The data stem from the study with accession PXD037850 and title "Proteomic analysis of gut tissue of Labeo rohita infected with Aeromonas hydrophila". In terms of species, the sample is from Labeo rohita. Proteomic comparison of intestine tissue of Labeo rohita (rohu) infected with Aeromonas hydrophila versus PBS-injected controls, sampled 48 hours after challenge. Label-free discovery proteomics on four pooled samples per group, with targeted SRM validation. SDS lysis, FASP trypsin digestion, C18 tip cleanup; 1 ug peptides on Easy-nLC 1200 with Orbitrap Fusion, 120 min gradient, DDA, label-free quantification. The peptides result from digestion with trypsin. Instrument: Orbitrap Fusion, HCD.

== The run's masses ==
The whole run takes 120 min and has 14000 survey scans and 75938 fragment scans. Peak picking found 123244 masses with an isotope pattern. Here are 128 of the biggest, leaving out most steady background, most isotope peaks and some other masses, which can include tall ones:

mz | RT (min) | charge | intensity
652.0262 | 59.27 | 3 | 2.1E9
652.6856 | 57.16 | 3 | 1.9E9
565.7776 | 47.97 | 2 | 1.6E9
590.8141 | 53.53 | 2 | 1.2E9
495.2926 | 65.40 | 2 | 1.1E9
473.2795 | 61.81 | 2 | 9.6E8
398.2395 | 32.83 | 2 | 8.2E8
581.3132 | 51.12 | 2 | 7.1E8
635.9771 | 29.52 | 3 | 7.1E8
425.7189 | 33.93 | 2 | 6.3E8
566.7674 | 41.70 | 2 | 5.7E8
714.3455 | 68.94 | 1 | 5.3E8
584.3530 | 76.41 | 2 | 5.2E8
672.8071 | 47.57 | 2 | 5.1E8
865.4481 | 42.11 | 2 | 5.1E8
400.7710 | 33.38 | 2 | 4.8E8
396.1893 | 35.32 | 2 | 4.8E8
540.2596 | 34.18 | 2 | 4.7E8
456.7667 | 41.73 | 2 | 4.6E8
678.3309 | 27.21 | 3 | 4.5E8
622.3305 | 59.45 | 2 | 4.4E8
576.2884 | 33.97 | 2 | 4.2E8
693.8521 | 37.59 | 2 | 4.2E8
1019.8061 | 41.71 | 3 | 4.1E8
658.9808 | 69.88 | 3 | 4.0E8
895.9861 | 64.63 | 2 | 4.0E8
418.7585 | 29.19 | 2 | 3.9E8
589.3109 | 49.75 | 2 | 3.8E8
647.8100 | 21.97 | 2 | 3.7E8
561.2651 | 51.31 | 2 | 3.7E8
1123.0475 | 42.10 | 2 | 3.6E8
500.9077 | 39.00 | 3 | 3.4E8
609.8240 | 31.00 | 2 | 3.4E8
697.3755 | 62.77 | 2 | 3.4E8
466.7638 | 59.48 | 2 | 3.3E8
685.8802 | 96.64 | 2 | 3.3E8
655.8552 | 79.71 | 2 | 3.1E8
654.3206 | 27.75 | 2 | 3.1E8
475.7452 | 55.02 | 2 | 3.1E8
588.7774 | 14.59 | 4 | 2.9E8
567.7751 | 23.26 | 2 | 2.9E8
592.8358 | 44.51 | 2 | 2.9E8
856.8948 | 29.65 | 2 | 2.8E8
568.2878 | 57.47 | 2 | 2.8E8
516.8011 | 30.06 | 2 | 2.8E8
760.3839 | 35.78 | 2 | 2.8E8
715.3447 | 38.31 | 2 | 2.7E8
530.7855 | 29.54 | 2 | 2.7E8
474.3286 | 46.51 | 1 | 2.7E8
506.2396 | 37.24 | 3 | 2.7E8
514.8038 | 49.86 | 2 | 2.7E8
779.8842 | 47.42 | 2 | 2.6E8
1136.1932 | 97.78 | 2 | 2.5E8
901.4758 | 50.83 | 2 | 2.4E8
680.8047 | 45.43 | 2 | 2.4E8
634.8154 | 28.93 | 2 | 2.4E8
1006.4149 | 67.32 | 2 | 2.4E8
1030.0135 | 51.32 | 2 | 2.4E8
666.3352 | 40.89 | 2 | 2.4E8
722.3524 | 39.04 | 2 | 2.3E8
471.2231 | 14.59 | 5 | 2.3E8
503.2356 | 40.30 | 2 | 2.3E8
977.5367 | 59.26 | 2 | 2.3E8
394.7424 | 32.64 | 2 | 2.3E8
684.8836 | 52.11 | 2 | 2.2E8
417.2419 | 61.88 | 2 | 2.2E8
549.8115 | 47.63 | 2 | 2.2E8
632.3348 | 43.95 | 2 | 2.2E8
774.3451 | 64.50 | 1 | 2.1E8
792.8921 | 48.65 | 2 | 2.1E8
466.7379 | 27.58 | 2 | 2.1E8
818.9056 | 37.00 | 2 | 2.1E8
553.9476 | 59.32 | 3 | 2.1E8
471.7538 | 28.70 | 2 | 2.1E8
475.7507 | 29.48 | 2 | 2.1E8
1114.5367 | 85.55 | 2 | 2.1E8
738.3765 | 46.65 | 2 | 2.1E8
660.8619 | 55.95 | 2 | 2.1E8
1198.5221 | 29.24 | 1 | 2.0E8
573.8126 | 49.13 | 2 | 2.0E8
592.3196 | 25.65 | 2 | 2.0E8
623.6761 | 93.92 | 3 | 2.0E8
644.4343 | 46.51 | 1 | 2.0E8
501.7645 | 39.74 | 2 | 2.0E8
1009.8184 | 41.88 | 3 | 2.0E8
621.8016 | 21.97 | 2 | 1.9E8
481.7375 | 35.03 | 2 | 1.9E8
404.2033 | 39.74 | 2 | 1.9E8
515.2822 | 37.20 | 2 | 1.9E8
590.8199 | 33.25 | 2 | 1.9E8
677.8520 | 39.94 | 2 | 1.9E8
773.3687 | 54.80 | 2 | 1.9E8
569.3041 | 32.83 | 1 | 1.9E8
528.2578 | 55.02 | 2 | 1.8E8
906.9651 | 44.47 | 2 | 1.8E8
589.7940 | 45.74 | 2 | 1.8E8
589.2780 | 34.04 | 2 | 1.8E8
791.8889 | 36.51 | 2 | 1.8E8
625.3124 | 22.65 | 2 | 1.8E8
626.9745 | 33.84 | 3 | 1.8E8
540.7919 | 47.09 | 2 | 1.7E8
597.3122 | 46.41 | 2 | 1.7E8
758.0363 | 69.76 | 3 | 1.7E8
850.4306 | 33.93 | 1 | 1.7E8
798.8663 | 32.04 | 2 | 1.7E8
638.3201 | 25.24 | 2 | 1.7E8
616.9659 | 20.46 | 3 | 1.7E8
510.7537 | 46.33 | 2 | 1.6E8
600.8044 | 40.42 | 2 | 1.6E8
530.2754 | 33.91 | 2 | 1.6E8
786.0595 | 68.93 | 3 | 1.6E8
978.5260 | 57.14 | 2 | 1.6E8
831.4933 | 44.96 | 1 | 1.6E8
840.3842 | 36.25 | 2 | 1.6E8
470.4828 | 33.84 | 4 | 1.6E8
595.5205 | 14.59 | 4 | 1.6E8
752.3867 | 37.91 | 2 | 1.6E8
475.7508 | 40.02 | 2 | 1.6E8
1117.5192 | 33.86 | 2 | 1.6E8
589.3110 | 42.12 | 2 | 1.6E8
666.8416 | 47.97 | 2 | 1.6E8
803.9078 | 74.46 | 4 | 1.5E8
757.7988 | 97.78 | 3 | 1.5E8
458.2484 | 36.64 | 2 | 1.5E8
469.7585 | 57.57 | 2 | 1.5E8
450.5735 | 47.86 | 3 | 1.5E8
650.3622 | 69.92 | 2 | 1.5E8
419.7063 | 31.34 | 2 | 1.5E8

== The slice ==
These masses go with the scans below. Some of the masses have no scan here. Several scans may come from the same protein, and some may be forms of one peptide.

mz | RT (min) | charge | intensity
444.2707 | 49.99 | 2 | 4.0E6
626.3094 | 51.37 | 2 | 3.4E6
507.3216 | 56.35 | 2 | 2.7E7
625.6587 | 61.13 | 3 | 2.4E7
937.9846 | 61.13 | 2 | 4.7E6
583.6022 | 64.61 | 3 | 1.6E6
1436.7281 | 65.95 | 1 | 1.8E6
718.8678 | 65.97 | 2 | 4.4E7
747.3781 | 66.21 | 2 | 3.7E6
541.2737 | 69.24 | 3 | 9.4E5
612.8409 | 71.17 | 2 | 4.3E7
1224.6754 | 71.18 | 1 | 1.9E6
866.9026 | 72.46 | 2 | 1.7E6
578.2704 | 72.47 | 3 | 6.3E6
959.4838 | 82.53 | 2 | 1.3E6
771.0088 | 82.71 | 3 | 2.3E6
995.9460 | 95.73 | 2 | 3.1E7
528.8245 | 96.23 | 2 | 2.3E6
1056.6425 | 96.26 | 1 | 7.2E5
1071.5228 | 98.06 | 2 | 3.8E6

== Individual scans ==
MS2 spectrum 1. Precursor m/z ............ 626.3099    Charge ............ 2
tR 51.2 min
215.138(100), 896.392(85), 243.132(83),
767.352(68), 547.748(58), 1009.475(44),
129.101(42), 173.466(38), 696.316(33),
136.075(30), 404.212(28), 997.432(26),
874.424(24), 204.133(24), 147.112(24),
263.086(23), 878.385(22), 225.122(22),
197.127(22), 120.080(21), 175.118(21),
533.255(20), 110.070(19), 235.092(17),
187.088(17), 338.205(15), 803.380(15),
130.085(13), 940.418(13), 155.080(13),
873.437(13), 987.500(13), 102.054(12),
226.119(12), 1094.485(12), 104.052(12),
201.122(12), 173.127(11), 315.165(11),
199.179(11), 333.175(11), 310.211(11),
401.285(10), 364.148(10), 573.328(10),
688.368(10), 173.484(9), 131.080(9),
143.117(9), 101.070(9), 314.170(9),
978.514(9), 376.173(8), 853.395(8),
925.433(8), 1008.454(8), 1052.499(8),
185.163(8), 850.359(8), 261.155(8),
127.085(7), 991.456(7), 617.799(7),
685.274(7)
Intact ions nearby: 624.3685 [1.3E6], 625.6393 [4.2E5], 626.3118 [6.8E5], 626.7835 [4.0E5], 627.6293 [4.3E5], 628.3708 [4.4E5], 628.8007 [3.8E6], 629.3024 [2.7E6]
Fragment ions:
y1 +K	147.112
y2 +G	204.133
y3 +E	333.175
y4 +A	404.212
y5 +E	533.255
y6 +Y	696.316
y7 +A	767.352
y8 +E	896.392
y9 +I	1009.475
b2 +EL	243.132
y1-18	129.101
y1-17	130.085
y3-18	315.165
y8-18	878.385
b2-18	225.122
b3-18	338.205
a1	102.054
a2	215.138
IEA internal	314.170
EAY internal	364.148
imm Y	136.075
Sequence: ELIEAYEAEGK
P(correct): 99%
Source protein: a variant or close relative of chitinase (H4Q32_025106, A0ABQ8L980)

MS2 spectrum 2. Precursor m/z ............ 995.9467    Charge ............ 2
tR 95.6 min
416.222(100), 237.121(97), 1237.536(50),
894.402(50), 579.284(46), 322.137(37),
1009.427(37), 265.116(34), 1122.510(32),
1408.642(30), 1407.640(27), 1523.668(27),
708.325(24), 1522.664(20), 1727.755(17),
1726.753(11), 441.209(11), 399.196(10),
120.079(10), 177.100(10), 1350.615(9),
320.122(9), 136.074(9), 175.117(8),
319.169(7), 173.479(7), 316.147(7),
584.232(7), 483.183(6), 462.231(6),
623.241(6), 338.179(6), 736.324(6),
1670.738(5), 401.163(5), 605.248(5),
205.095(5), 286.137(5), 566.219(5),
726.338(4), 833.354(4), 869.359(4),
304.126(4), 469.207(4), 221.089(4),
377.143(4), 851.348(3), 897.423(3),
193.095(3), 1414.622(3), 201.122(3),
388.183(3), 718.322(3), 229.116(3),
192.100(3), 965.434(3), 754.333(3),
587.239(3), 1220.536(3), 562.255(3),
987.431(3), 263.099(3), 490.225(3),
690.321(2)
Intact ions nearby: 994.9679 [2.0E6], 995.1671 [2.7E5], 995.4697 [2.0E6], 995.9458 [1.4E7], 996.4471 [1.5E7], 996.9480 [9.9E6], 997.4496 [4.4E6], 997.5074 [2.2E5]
Fragment ions:
y1 +R	175.117
y3 +GS	319.169
y4 +P	416.222
y5 +Y	579.284
y6 +E	708.325
y7 +W	894.402
y8 +D	1009.427
y9 +L	1122.510
y10 +D	1237.536
y11 +L	1350.615
y12 +G	1407.640
y13 +D	1522.664
y15 +GF	1726.753
b2 +TY	265.116
b3 +G	322.137
b4 +F	469.207
b5 +D	584.232
b7 +GL	754.333
b8 +D	869.359
y4-17	399.196
y5-17	562.255
b3-18	304.126
b5-18	566.219
b6-18	623.241
b7-18	736.324
b8-18	851.348
a2	237.121
a4	441.209
a7	726.338
parent-17(2+)	987.431
GF-28 internal	177.100
YG-28 internal	193.095
LD-28 internal	201.122
GF internal	205.095
YG internal	221.089
LD internal	229.116
FD internal	263.099
DGL internal	286.137
GFD internal	320.122
GFDG internal	377.143
DGLD internal	401.163
YGFD internal	483.183
imm F	120.079
imm Y	136.074
y12+i	1408.642
y13+i	1523.668
y15+i	1727.755
Sequence: TYGFDGLDLDWEYPGSR
P(correct): 99%
Source protein: chitinase (H4Q32_025106, A0ABQ8L980)

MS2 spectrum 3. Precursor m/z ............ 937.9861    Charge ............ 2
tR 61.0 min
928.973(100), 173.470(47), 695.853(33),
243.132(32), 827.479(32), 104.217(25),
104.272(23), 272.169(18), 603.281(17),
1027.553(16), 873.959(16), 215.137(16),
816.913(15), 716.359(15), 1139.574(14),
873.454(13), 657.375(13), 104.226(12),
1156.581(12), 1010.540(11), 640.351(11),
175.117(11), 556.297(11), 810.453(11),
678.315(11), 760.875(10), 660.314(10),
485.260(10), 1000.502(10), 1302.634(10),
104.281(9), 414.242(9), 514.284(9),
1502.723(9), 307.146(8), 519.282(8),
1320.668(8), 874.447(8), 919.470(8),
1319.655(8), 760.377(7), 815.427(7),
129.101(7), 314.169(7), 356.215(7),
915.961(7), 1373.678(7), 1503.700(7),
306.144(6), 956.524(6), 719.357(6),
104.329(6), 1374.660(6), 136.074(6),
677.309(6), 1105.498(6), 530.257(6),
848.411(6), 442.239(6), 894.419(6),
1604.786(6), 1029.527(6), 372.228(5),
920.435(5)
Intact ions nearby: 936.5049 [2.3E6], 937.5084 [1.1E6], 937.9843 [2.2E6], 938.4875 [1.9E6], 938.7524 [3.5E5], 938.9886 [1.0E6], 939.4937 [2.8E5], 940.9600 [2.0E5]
Fragment ions:
y1 +R	175.117
y2 +P	272.169
y6	657.375
y8 +GI	827.479
y8(2+)	414.242
y9 +E	956.524
y10 +A	1027.553
y10(2+)	514.284
y11 +E	1156.581
y12 +Y	1319.655
y13(2+) +A	695.853
y14(2+) +E	760.377
y15(2+) +I	816.913
y16(2+) +L	873.454
b2 +EL	243.132
b3 +I	356.215
b4 +E	485.260
b5 +A	556.297
b6 +Y	719.357
b7 +E	848.411
b10 +AEG	1105.498
y6-17	640.351
y8-17	810.453
y10-17	1010.540
y11-17	1139.574
y12-17	1302.634
y13-17	1373.678
y14-17	1502.723
a2	215.137
parent-18(2+)	928.973
IEA internal	314.169
imm Y	136.074
y14(2+)+i	760.875
y16(2+)+i	873.959
y12+i	1320.668
Sequence: ELIEAYEAEGIATGRPR
P(correct): 99%
Source protein: chitinase (H4Q32_025106, A0ABQ8L980)

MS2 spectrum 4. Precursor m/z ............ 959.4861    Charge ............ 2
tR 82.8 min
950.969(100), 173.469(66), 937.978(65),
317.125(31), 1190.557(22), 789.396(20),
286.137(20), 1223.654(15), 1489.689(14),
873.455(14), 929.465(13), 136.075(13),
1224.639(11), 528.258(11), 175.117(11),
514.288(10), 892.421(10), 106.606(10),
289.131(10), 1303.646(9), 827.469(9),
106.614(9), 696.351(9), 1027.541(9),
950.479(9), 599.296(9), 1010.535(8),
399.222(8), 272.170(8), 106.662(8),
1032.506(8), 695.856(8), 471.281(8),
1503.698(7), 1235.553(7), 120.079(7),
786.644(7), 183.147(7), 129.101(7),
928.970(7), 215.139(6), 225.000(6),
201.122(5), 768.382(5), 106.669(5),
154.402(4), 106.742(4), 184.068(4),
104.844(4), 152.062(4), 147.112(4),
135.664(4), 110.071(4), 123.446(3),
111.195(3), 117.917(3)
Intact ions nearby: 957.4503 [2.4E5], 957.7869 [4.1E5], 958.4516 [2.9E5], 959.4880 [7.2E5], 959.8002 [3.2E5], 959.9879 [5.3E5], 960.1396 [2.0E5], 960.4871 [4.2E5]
Compared with scan 3, the neutral mass is about 43.00 Da heavier. Shared peaks include that scan's y1, y2, y8, y10, y10(2+), y13(2+) and y16(2+). Moved by the same mass: scan 3's b2 to 286.137, b3 to 399.222, b4 to 528.258, b5 to 599.296.
Fragment ions:
y1 +R	175.117
y2 +P	272.170
y8	827.469
y10 +AE	1027.541
y10(2+)	514.288
y13(2+) +AYE	695.856
y16(2+) +LIE	873.455
b2 +[Carbamyl]-EL	286.137
b3 +I	399.222
b4 +E	528.258
b5 +A	599.296
y10-17	1010.535
parent-18(2+)	950.479
parent-17(2+)	950.969
imm Y	136.075
y13(2+)+i	696.351
Sequence: [Carbamyl]-ELIEAYEAEGIATGRPR
P(correct): 90%
Source protein: chitinase (H4Q32_025106, A0ABQ8L980)

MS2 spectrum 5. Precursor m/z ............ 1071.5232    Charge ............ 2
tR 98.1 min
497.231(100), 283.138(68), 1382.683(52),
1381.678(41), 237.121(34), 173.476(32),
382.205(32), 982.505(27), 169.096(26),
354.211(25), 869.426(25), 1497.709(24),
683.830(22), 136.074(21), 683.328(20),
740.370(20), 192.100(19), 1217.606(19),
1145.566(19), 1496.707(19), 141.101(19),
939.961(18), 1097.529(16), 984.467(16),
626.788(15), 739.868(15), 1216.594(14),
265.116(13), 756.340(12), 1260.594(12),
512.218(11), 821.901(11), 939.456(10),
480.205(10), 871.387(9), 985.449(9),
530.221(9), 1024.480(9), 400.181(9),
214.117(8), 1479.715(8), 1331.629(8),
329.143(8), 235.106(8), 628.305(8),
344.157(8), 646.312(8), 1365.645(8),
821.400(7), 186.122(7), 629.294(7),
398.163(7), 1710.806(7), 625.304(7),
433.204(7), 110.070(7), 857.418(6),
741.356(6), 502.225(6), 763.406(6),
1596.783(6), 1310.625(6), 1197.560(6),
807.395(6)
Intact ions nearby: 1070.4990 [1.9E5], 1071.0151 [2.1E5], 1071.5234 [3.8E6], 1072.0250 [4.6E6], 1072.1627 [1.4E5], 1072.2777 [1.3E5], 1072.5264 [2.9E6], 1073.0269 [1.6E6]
Fragment ions:
y2 +AF	237.121
y3 +Y	400.181
y6 +HLL	763.406
y8 +C[Carbamidomethyl]T	1024.480
y11 +PFL	1381.678
y12 +D	1496.707
y16(2+)	939.456
b2 +YT	265.116
b4 +PA	433.204
b6 +NV	646.312
b3-18	344.157
b5-17	530.221
b6-18	628.305
PAN internal	283.138
NVD internal	329.143
PANV internal	382.205
PANVD internal	497.231
PFLC[Carbamidomethyl]TH internal	756.340
imm H	110.070
imm Y	136.074
y16(2+)+i	939.961
y11+i	1382.683
y12+i	1497.709
Sequence: YTPANVDPFLC[Carbamidomethyl]THLLYAF
P(correct): 90%
Source protein: chitinase (H4Q32_025106, A0ABQ8L980)

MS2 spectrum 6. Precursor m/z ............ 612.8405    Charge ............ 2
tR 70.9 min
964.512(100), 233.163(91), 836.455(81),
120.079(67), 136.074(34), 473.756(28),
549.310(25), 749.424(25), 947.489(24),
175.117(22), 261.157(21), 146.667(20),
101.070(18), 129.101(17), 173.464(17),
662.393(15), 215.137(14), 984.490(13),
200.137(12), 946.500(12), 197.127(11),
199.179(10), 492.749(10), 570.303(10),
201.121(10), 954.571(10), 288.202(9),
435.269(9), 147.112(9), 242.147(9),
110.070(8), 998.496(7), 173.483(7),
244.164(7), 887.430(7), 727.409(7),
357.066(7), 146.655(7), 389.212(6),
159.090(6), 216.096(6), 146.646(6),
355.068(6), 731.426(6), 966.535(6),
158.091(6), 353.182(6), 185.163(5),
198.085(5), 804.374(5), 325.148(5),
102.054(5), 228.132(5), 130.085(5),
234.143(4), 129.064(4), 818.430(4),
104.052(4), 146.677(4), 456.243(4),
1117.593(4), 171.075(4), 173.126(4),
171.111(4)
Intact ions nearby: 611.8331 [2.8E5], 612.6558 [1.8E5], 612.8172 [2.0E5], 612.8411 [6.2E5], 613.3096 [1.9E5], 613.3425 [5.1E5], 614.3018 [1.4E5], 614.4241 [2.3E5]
Fragment ions:
y1 +R	175.117
y2 +L	288.202
y3 +F	435.269
y4 +N	549.310
y5 +I	662.393
y6 +S	749.424
y7 +S	836.455
y8 +Q	964.512
b2 +FI	261.157
b3 +Q	389.212
y1-17	158.091
y8-18	946.500
y8-17	947.489
y8-18(2+)	473.756
a2	233.163
SI-28 internal	173.126
QS-18 internal	198.085
IN-28 internal	200.137
SI internal	201.121
QS internal	216.096
IN internal	228.132
IQ internal	242.147
imm Q	101.070
imm F	120.079
Sequence: FIQSSINFLR
P(correct): 99%
Source protein: chitinase (H4Q32_025106, A0ABQ8L980)

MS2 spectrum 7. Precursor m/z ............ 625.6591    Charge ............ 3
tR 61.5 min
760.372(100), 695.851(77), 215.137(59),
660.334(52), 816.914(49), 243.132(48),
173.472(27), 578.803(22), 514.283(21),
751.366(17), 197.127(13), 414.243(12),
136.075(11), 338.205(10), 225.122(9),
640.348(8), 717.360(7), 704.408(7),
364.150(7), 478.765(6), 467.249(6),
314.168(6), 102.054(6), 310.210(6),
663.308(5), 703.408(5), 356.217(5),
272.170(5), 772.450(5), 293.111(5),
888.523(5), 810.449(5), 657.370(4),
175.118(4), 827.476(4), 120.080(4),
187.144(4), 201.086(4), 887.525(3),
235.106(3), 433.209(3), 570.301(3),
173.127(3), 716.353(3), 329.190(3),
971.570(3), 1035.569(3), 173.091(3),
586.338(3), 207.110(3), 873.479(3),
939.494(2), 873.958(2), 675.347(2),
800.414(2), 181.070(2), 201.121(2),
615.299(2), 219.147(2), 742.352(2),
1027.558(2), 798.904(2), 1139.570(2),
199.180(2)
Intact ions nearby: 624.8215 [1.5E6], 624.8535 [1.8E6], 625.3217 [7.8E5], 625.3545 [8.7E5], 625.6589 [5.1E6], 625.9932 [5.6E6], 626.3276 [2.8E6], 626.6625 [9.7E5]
The same neutral mass as scan 3, at another charge. Recurring here: scan 3's y6, y8, y8(2+), y10, y10(2+), y13(2+), y14(2+) and y15(2+).
Fragment ions:
y1 +R	175.118
y2 +P	272.170
y5 +TGR	586.338
y6 +A	657.370
y6(2+)	329.190
y8 +GI	827.476
y8(2+)	414.243
y9(2+) +E	478.765
y10 +A	1027.558
y10(2+)	514.283
y11(2+) +E	578.803
y12(2+) +Y	660.334
y13(2+) +A	695.851
y14(2+) +E	760.372
y15(2+) +I	816.914
b2 +EL	243.132
b3 +I	356.217
y6-17	640.348
y8-17	810.449
y9-17	939.494
y11-17	1139.570
y14-18(2+)	751.366
b2-18	225.122
b3-18	338.205
b4-18	467.249
a1	102.054
a2	215.137
AT internal	173.091
EA internal	201.086
AY-28 internal	207.110
AY internal	235.106
YE internal	293.111
IEA internal	314.168
EAY internal	364.150
imm Y	136.075
Sequence: ELIEAYEAEGIATGRPR
P(correct): 99%
Source protein: chitinase (H4Q32_025106, A0ABQ8L980)

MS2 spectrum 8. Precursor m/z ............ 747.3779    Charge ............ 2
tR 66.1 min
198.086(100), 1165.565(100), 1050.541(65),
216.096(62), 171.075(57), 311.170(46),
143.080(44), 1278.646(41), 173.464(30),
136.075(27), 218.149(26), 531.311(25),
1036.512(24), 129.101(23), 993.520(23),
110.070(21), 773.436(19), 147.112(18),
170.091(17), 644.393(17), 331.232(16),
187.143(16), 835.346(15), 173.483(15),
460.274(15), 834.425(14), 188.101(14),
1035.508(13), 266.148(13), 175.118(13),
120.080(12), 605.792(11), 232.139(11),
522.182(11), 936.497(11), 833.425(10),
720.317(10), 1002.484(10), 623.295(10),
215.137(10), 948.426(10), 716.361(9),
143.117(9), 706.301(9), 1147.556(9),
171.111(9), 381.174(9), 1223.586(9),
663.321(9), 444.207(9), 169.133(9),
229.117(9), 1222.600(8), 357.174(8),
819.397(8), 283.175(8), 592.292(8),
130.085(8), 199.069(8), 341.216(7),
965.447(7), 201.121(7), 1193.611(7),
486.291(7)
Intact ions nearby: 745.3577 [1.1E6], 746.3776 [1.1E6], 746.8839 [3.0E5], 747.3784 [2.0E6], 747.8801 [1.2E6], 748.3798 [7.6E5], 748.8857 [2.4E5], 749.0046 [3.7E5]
Fragment ions:
y1 +K	147.112
y2 +A	218.149
y3 +I	331.232
y4 +E	460.274
y5 +A	531.311
y6 +I	644.393
y7 +E	773.436
y8 +Y	936.497
y9 +G	993.520
y10 +G	1050.541
y11 +D	1165.565
y12 +I	1278.646
b2 +[Carbamidomethyl]-GT	216.096
b4 +ID	444.207
y1-18	129.101
y1-17	130.085
y2-17	201.121
y11-18	1147.556
b2-18	198.086
b3-18	311.170
a2	188.101
TI-28 internal	187.143
TI internal	215.137
ID internal	229.117
imm Y	136.075
Sequence: [Carbamidomethyl]-GTIDGGYEIAEIAK
P(correct): 70%
Source protein: chitinase (H4Q32_025106, A0ABQ8L980), if the peptide is right

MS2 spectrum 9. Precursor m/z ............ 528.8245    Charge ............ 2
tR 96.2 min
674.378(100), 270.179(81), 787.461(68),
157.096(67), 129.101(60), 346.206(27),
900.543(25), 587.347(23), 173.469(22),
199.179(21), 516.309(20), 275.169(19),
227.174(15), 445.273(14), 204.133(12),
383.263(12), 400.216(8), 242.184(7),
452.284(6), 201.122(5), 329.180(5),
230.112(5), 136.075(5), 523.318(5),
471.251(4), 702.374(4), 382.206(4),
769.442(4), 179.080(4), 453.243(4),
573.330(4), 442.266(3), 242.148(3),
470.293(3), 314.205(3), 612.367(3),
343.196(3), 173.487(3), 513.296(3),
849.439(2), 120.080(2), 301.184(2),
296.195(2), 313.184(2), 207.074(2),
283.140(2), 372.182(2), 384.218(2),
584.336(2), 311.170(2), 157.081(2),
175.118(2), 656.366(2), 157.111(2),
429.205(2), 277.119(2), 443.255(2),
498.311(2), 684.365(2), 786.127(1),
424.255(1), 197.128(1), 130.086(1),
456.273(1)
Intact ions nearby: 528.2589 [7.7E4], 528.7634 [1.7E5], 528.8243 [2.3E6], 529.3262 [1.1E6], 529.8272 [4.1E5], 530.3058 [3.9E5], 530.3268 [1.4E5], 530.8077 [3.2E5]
Fragment ions:
y2 +GK	204.133
y3 +A	275.169
y4 +A	346.206
y5 +V	445.273
y6 +A	516.309
y7 +A	587.347
y8 +S	674.378
y9 +L	787.461
y10 +L	900.543
b1 +[Carbamyl]-L	157.096
b2 +L	270.179
b3 +L	383.263
b4 +S	470.293
b6 +AA	612.367
y1-17	130.086
y4-17	329.180
y8-18	656.366
y10-17(2+)	442.266
b4-18	452.284
b5-18	523.318
a1	129.101
a2	242.184
LL-28 internal	199.179
LS internal	201.122
LL internal	227.174
SAA internal	230.112
AAV internal	242.148
LLS-18 internal	296.195
AAVA internal	313.184
LLS internal	314.205
LSAA internal	343.196
Sequence: [Carbamyl]-LLLSAAVAAGK
P(correct): 90%
Source protein: chitinase (H4Q32_025106, A0ABQ8L980)

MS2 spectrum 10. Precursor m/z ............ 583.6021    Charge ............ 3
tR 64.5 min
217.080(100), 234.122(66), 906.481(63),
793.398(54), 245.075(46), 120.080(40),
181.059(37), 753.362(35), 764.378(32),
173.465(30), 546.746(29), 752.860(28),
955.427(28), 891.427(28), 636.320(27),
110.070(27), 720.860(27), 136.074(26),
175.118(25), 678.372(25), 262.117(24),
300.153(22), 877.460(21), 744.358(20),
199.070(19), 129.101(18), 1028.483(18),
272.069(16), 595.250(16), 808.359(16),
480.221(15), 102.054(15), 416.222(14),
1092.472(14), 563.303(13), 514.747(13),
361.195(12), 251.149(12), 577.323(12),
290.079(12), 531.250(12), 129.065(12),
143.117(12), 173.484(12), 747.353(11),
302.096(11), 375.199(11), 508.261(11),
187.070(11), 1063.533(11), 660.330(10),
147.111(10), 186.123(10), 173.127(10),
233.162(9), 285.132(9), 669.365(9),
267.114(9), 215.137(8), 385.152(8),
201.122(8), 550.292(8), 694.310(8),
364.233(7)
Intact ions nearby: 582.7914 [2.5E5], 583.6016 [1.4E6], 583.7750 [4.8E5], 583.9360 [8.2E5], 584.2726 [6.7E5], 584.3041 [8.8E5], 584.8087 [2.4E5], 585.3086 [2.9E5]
Fragment ions:
y1 +R	175.118
y4 +SAM[Oxidation]	480.221
y5 +D	595.250
y6 +V	694.310
y7 +N	808.359
y8 +F	955.427
y9 +H	1092.472
y9(2+)	546.746
y13(2+)	752.860
b2 +DE	245.075
b3 +G	302.096
y4-64	416.222
y5-64	531.250
y8-64	891.427
y9-64	1028.483
y9-64(2+)	514.747
y13-64(2+)	720.860
y13-17(2+)	744.358
a2	217.080
GEL internal	300.153
LIH internal	364.233
imm E	102.054
imm H	110.070
imm F	120.080
y13(2+)+i	753.362
Sequence: DEGELIHFNVDSAM[Oxidation]R
P(correct): 99%
Source protein: chitinase (H4Q32_025106, A0ABQ8L980)

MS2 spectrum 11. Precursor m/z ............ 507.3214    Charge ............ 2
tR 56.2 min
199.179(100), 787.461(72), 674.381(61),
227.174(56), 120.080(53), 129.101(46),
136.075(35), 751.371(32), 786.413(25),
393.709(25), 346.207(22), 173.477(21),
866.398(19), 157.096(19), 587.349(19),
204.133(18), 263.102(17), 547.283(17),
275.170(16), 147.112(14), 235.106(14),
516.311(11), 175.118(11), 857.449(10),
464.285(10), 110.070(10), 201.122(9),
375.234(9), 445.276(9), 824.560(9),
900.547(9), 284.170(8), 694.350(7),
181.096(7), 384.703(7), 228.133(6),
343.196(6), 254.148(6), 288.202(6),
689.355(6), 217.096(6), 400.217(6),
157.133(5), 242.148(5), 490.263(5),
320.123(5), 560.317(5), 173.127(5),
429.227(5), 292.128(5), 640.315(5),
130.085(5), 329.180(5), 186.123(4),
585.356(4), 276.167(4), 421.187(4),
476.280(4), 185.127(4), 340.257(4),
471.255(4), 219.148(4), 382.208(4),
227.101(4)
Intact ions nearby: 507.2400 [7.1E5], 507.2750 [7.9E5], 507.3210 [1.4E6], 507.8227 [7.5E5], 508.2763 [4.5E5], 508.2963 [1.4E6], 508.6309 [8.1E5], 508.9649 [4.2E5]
Relative to scan 9, the neutral mass is about 43.01 Da lighter. Shared peaks include that scan's y3, y4, y5, y6, y7, y8, y9 and y10. Shifted by that mass: scan 9's b2 to 227.174, b3 to 340.257.
Fragment ions:
y1 +K	147.112
y2 +G	204.133
y3 +A	275.170
y4 +A	346.207
y5 +V	445.276
y6 +A	516.311
y7 +A	587.349
y8 +S	674.381
y9 +L	787.461
y10 +L	900.547
b2 +LL	227.174
b3 +L	340.257
y1-18	129.101
y1-17	130.085
y2-18	186.123
y4-17	329.180
a2	199.179
LS-28 internal	173.127
LS internal	201.122
AAV internal	242.148
LSAA internal	343.196
Sequence: LLLSAAVAAGK
P(correct): 99%
Source protein: chitinase (H4Q32_025106, A0ABQ8L980)

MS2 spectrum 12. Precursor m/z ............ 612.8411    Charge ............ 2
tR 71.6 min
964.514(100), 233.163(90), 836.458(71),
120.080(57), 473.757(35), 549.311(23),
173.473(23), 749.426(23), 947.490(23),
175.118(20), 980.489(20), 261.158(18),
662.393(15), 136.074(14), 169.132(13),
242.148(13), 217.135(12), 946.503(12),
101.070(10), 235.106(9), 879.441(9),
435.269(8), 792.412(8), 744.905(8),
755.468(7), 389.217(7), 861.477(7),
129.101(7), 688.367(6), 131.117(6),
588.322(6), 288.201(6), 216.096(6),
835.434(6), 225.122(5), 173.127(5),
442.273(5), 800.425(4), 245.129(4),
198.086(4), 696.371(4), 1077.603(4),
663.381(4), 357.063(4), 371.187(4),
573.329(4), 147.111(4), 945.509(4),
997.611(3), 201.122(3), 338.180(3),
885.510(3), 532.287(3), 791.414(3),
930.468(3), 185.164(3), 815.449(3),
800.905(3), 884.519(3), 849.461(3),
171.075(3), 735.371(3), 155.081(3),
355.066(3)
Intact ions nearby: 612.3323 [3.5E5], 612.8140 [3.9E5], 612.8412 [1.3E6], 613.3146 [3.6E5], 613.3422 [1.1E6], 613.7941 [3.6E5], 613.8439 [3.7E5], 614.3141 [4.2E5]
The same precursor as scan 6. Recurring here: that scan's y1, y2, y3, y4, y5, y6, y7 and y8.
Fragment ions:
y1 +R	175.118
y2 +L	288.201
y3 +F	435.269
y4 +N	549.311
y5 +I	662.393
y6 +S	749.426
y7 +S	836.458
y8 +Q	964.514
y9 +I	1077.603
b2 +FI	261.158
b3 +Q	389.217
y4-17	532.287
y8-18	946.503
y8-17	947.490
y8-18(2+)	473.757
a2	233.163
SI-28 internal	173.127
QS-18 internal	198.086
SI internal	201.122
QS internal	216.096
IQ internal	242.148
imm Q	101.070
imm F	120.080
Sequence: FIQSSINFLR
P(correct): 99%
Source protein: chitinase (H4Q32_025106, A0ABQ8L980)

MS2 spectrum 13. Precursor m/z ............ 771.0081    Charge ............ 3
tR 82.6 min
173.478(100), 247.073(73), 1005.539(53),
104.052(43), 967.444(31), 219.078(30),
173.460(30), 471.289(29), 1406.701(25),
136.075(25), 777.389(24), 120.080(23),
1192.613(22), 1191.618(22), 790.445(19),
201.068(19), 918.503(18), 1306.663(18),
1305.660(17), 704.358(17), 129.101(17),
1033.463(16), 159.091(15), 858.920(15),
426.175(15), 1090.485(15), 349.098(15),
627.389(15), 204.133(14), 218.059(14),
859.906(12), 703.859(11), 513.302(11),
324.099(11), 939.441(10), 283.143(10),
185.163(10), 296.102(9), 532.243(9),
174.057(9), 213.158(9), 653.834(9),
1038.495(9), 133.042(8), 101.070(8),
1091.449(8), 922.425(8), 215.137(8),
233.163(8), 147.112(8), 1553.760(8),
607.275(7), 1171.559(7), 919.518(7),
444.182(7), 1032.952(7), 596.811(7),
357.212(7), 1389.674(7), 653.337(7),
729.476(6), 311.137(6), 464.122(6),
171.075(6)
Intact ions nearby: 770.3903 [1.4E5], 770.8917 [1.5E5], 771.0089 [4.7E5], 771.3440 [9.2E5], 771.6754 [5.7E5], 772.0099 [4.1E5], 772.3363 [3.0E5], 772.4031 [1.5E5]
Fragment ions:
y1 +K	147.112
y2 +G	204.133
y5 +PGI	471.289
y6 +R	627.389
y7 +Y	790.445
y8 +Q	918.503
y9 +S	1005.539
y10 +W	1191.618
y11 +N	1305.660
y11(2+)	653.337
y12 +T	1406.701
y12(2+)	703.859
y13 +F	1553.760
y13(2+)	777.389
y14(2+) +Y	858.920
y16(2+) +GC[Carbamidomethyl]	967.444
y17(2+) +M	1032.952
y18(2+) +D	1090.485
b2 +MD	247.073
y1-18	129.101
y4-17	357.212
y12-17	1389.674
a2	219.078
GC[Carbamidomethyl] internal	218.059
YF-28 internal	283.143
C[Carbamidomethyl]Y-28 internal	296.102
YF internal	311.137
C[Carbamidomethyl]Y internal	324.099
MGC[Carbamidomethyl] internal	349.098
DMGC[Carbamidomethyl] internal	464.122
imm Q	101.070
imm M	104.052
imm F	120.080
imm C(cam)	133.042
imm Y	136.075
imm W	159.091
y11(2+)+i	653.834
y12(2+)+i	704.358
y17(2+)+i	1033.463
y10+i	1192.613
y11+i	1306.663
Sequence: MDMGC[Carbamidomethyl]YFTNWSQYRPGIGK
P(correct): 99%
Source protein: chitinase (H4Q32_025106, A0ABQ8L980)

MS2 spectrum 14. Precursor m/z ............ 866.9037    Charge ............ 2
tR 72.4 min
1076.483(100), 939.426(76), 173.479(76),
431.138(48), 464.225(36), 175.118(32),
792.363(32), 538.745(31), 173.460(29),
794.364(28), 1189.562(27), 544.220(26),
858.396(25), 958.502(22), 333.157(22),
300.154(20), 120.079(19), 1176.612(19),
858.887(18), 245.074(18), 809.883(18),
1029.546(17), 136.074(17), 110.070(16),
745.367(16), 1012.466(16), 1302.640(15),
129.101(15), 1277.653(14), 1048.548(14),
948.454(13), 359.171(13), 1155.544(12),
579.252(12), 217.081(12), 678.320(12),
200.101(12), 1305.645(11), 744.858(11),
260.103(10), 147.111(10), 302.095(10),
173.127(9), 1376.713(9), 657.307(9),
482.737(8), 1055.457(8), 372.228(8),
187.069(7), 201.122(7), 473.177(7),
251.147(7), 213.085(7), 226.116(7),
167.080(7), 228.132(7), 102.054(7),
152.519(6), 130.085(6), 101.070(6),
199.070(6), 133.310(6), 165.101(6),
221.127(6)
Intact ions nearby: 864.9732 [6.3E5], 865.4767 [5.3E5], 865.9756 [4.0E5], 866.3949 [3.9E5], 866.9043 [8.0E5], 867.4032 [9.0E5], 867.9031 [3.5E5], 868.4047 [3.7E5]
Compared with scan 10, this peptide measures about 15.99 Da lighter. Shared peaks include that scan's b2, b3 and y1. Shifted by that mass: that scan's y4 to 464.225, y5 to 579.252, y6 to 678.320, y7 to 792.363, y8 to 939.426.
Fragment ions:
y1 +R	175.118
y4 +SAM	464.225
y5 +D	579.252
y6 +V	678.320
y7 +N	792.363
y8 +F	939.426
y9 +H	1076.483
y9(2+)	538.745
y10 +I	1189.562
y11 +L	1302.640
y13(2+) +GE	744.858
b2 +DE	245.074
b3 +G	302.095
b4 +E	431.138
b5 +L	544.220
b6 +I	657.307
b7 +H	794.364
b9 +FN	1055.457
a2	217.081
EG internal	187.069
IH internal	251.147
GEL internal	300.154
imm E	102.054
imm H	110.070
imm F	120.079
Sequence: DEGELIHFNVDSAMR
P(correct): 99%
Source protein: chitinase (H4Q32_025106, A0ABQ8L980)

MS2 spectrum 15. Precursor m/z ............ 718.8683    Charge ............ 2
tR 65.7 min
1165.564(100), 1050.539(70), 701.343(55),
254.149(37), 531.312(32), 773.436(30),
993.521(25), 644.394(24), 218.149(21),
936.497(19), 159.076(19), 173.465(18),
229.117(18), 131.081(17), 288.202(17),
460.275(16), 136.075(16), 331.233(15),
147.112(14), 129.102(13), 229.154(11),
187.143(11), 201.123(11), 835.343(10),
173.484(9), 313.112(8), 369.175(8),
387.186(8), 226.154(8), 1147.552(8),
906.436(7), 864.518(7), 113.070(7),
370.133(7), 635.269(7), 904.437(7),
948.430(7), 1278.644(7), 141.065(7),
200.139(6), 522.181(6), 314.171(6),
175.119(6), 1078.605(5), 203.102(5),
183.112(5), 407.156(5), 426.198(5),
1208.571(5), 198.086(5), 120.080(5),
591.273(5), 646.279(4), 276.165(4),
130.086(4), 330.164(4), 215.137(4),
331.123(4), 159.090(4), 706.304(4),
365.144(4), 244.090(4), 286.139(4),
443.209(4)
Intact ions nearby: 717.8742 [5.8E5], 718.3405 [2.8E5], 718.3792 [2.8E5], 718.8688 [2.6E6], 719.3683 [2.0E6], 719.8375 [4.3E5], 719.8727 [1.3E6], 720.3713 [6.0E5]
Fragment ions:
y1 +K	147.112
y2 +A	218.149
y3 +I	331.233
y4 +E	460.275
y5 +A	531.312
y6 +I	644.394
y7 +E	773.436
y8 +Y	936.497
y9 +G	993.521
y10 +G	1050.539
y11 +D	1165.564
y12 +I	1278.644
b2 +GT	159.076
b4 +ID	387.186
y1-18	129.102
y1-17	130.086
y2-18	200.139
y2-17	201.123
y11-18	1147.552
b2-18	141.065
b3-18	254.149
b4-18	369.175
b5-18	426.198
b7-18	646.279
a2	131.081
TI-28 internal	187.143
TI internal	215.137
ID internal	229.117
IDG internal	286.139
EIA internal	314.171
TID internal	330.164
GGYE internal	407.156
EIAE internal	443.209
imm Y	136.075
Sequence: GTIDGGYEIAEIAK
P(correct): 99%
Source protein: chitinase (H4Q32_025106, A0ABQ8L980)

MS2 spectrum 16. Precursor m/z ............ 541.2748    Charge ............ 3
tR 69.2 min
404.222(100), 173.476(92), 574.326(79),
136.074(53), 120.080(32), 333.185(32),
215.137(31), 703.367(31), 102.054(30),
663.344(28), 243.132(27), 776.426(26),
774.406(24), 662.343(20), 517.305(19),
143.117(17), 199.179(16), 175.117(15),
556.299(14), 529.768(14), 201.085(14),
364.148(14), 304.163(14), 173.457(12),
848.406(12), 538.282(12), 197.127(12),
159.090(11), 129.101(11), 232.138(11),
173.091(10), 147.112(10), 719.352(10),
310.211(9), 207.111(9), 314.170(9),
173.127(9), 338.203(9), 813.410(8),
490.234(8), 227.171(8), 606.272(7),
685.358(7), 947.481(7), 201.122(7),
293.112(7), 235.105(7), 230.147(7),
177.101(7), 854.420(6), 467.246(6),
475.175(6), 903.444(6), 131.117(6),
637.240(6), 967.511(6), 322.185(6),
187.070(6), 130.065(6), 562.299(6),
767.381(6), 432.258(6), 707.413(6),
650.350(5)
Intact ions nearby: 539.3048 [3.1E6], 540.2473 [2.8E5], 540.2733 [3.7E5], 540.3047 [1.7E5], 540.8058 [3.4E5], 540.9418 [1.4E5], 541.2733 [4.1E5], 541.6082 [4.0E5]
Against scan 7, this peptide measures about 253.15 Da lighter. Shared peaks include scan 7's b2 and y1. Moved by the same mass: that scan's y5 to 333.185 (y3 here), y6 to 404.222 (y4 here), y8 to 574.326 (y6 here), y10 to 774.406 (y8 here).
Fragment ions:
y1 +R	175.117
y2 +G	232.138
y3 +T	333.185
y4 +A	404.222
y5 +I	517.305
y6 +G	574.326
y7 +E	703.367
y8 +A	774.406
y9 +E	903.444
b2 +EL	243.132
b5 +IEA	556.299
b6 +Y	719.352
y7-18	685.358
b3-18	338.203
b4-18	467.246
b5-18	538.282
a1	102.054
a2	215.137
AT internal	173.091
EG internal	187.070
EA internal	201.085
AY-28 internal	207.111
AY internal	235.105
YE internal	293.112
IEA internal	314.170
EAY internal	364.148
imm Y	136.074
Sequence: ELIEAYEAEGIATGR
P(correct): 99%
Source protein: chitinase (H4Q32_025106, A0ABQ8L980)

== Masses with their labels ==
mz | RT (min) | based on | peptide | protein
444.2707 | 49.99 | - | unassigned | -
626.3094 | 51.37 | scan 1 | ELIEAYEAEGK | a variant or close relative of chitinase (A0ABQ8L980)
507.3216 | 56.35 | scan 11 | LLLSAAVAAGK | chitinase (A0ABQ8L980)
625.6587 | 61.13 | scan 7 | ELIEAYEAEGIATGRPR | chitinase (A0ABQ8L980)
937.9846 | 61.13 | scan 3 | ELIEAYEAEGIATGRPR | chitinase (A0ABQ8L980)
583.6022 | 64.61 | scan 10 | DEGELIHFNVDSAM[Oxidation]R | chitinase (A0ABQ8L980)
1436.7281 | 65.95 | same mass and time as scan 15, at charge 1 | GTIDGGYEIAEIAK | chitinase (A0ABQ8L980)
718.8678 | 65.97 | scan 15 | GTIDGGYEIAEIAK | chitinase (A0ABQ8L980)
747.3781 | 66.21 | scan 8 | [Carbamidomethyl]-GTIDGGYEIAEIAK (uncertain) | chitinase (A0ABQ8L980), if the peptide is right
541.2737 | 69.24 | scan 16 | ELIEAYEAEGIATGR | chitinase (A0ABQ8L980)
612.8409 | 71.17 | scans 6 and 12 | FIQSSINFLR | chitinase (A0ABQ8L980)
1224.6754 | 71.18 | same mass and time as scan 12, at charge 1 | FIQSSINFLR | chitinase (A0ABQ8L980)
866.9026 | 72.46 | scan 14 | DEGELIHFNVDSAMR | chitinase (A0ABQ8L980)
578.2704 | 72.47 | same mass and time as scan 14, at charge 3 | DEGELIHFNVDSAMR | chitinase (A0ABQ8L980)
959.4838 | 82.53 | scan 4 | [Carbamyl]-ELIEAYEAEGIATGRPR | chitinase (A0ABQ8L980)
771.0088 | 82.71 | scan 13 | MDMGC[Carbamidomethyl]YFTNWSQYRPGIGK | chitinase (A0ABQ8L980)
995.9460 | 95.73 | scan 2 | TYGFDGLDLDWEYPGSR | chitinase (A0ABQ8L980)
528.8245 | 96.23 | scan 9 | [Carbamyl]-LLLSAAVAAGK | chitinase (A0ABQ8L980)
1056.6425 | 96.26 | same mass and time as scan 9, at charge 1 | [Carbamyl]-LLLSAAVAAGK | chitinase (A0ABQ8L980)
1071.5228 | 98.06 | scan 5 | YTPANVDPFLC[Carbamidomethyl]THLLYAF | chitinase (A0ABQ8L980)

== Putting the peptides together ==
- Scans 1, 2, 3, 4, 5, 6, 7, 9, 10, 11, 12, 13, 14, 15 and 16: 10 peptides of chitinase (H4Q32_025106, A0ABQ8L980) or of its close relatives. Scan 8 may belong here too.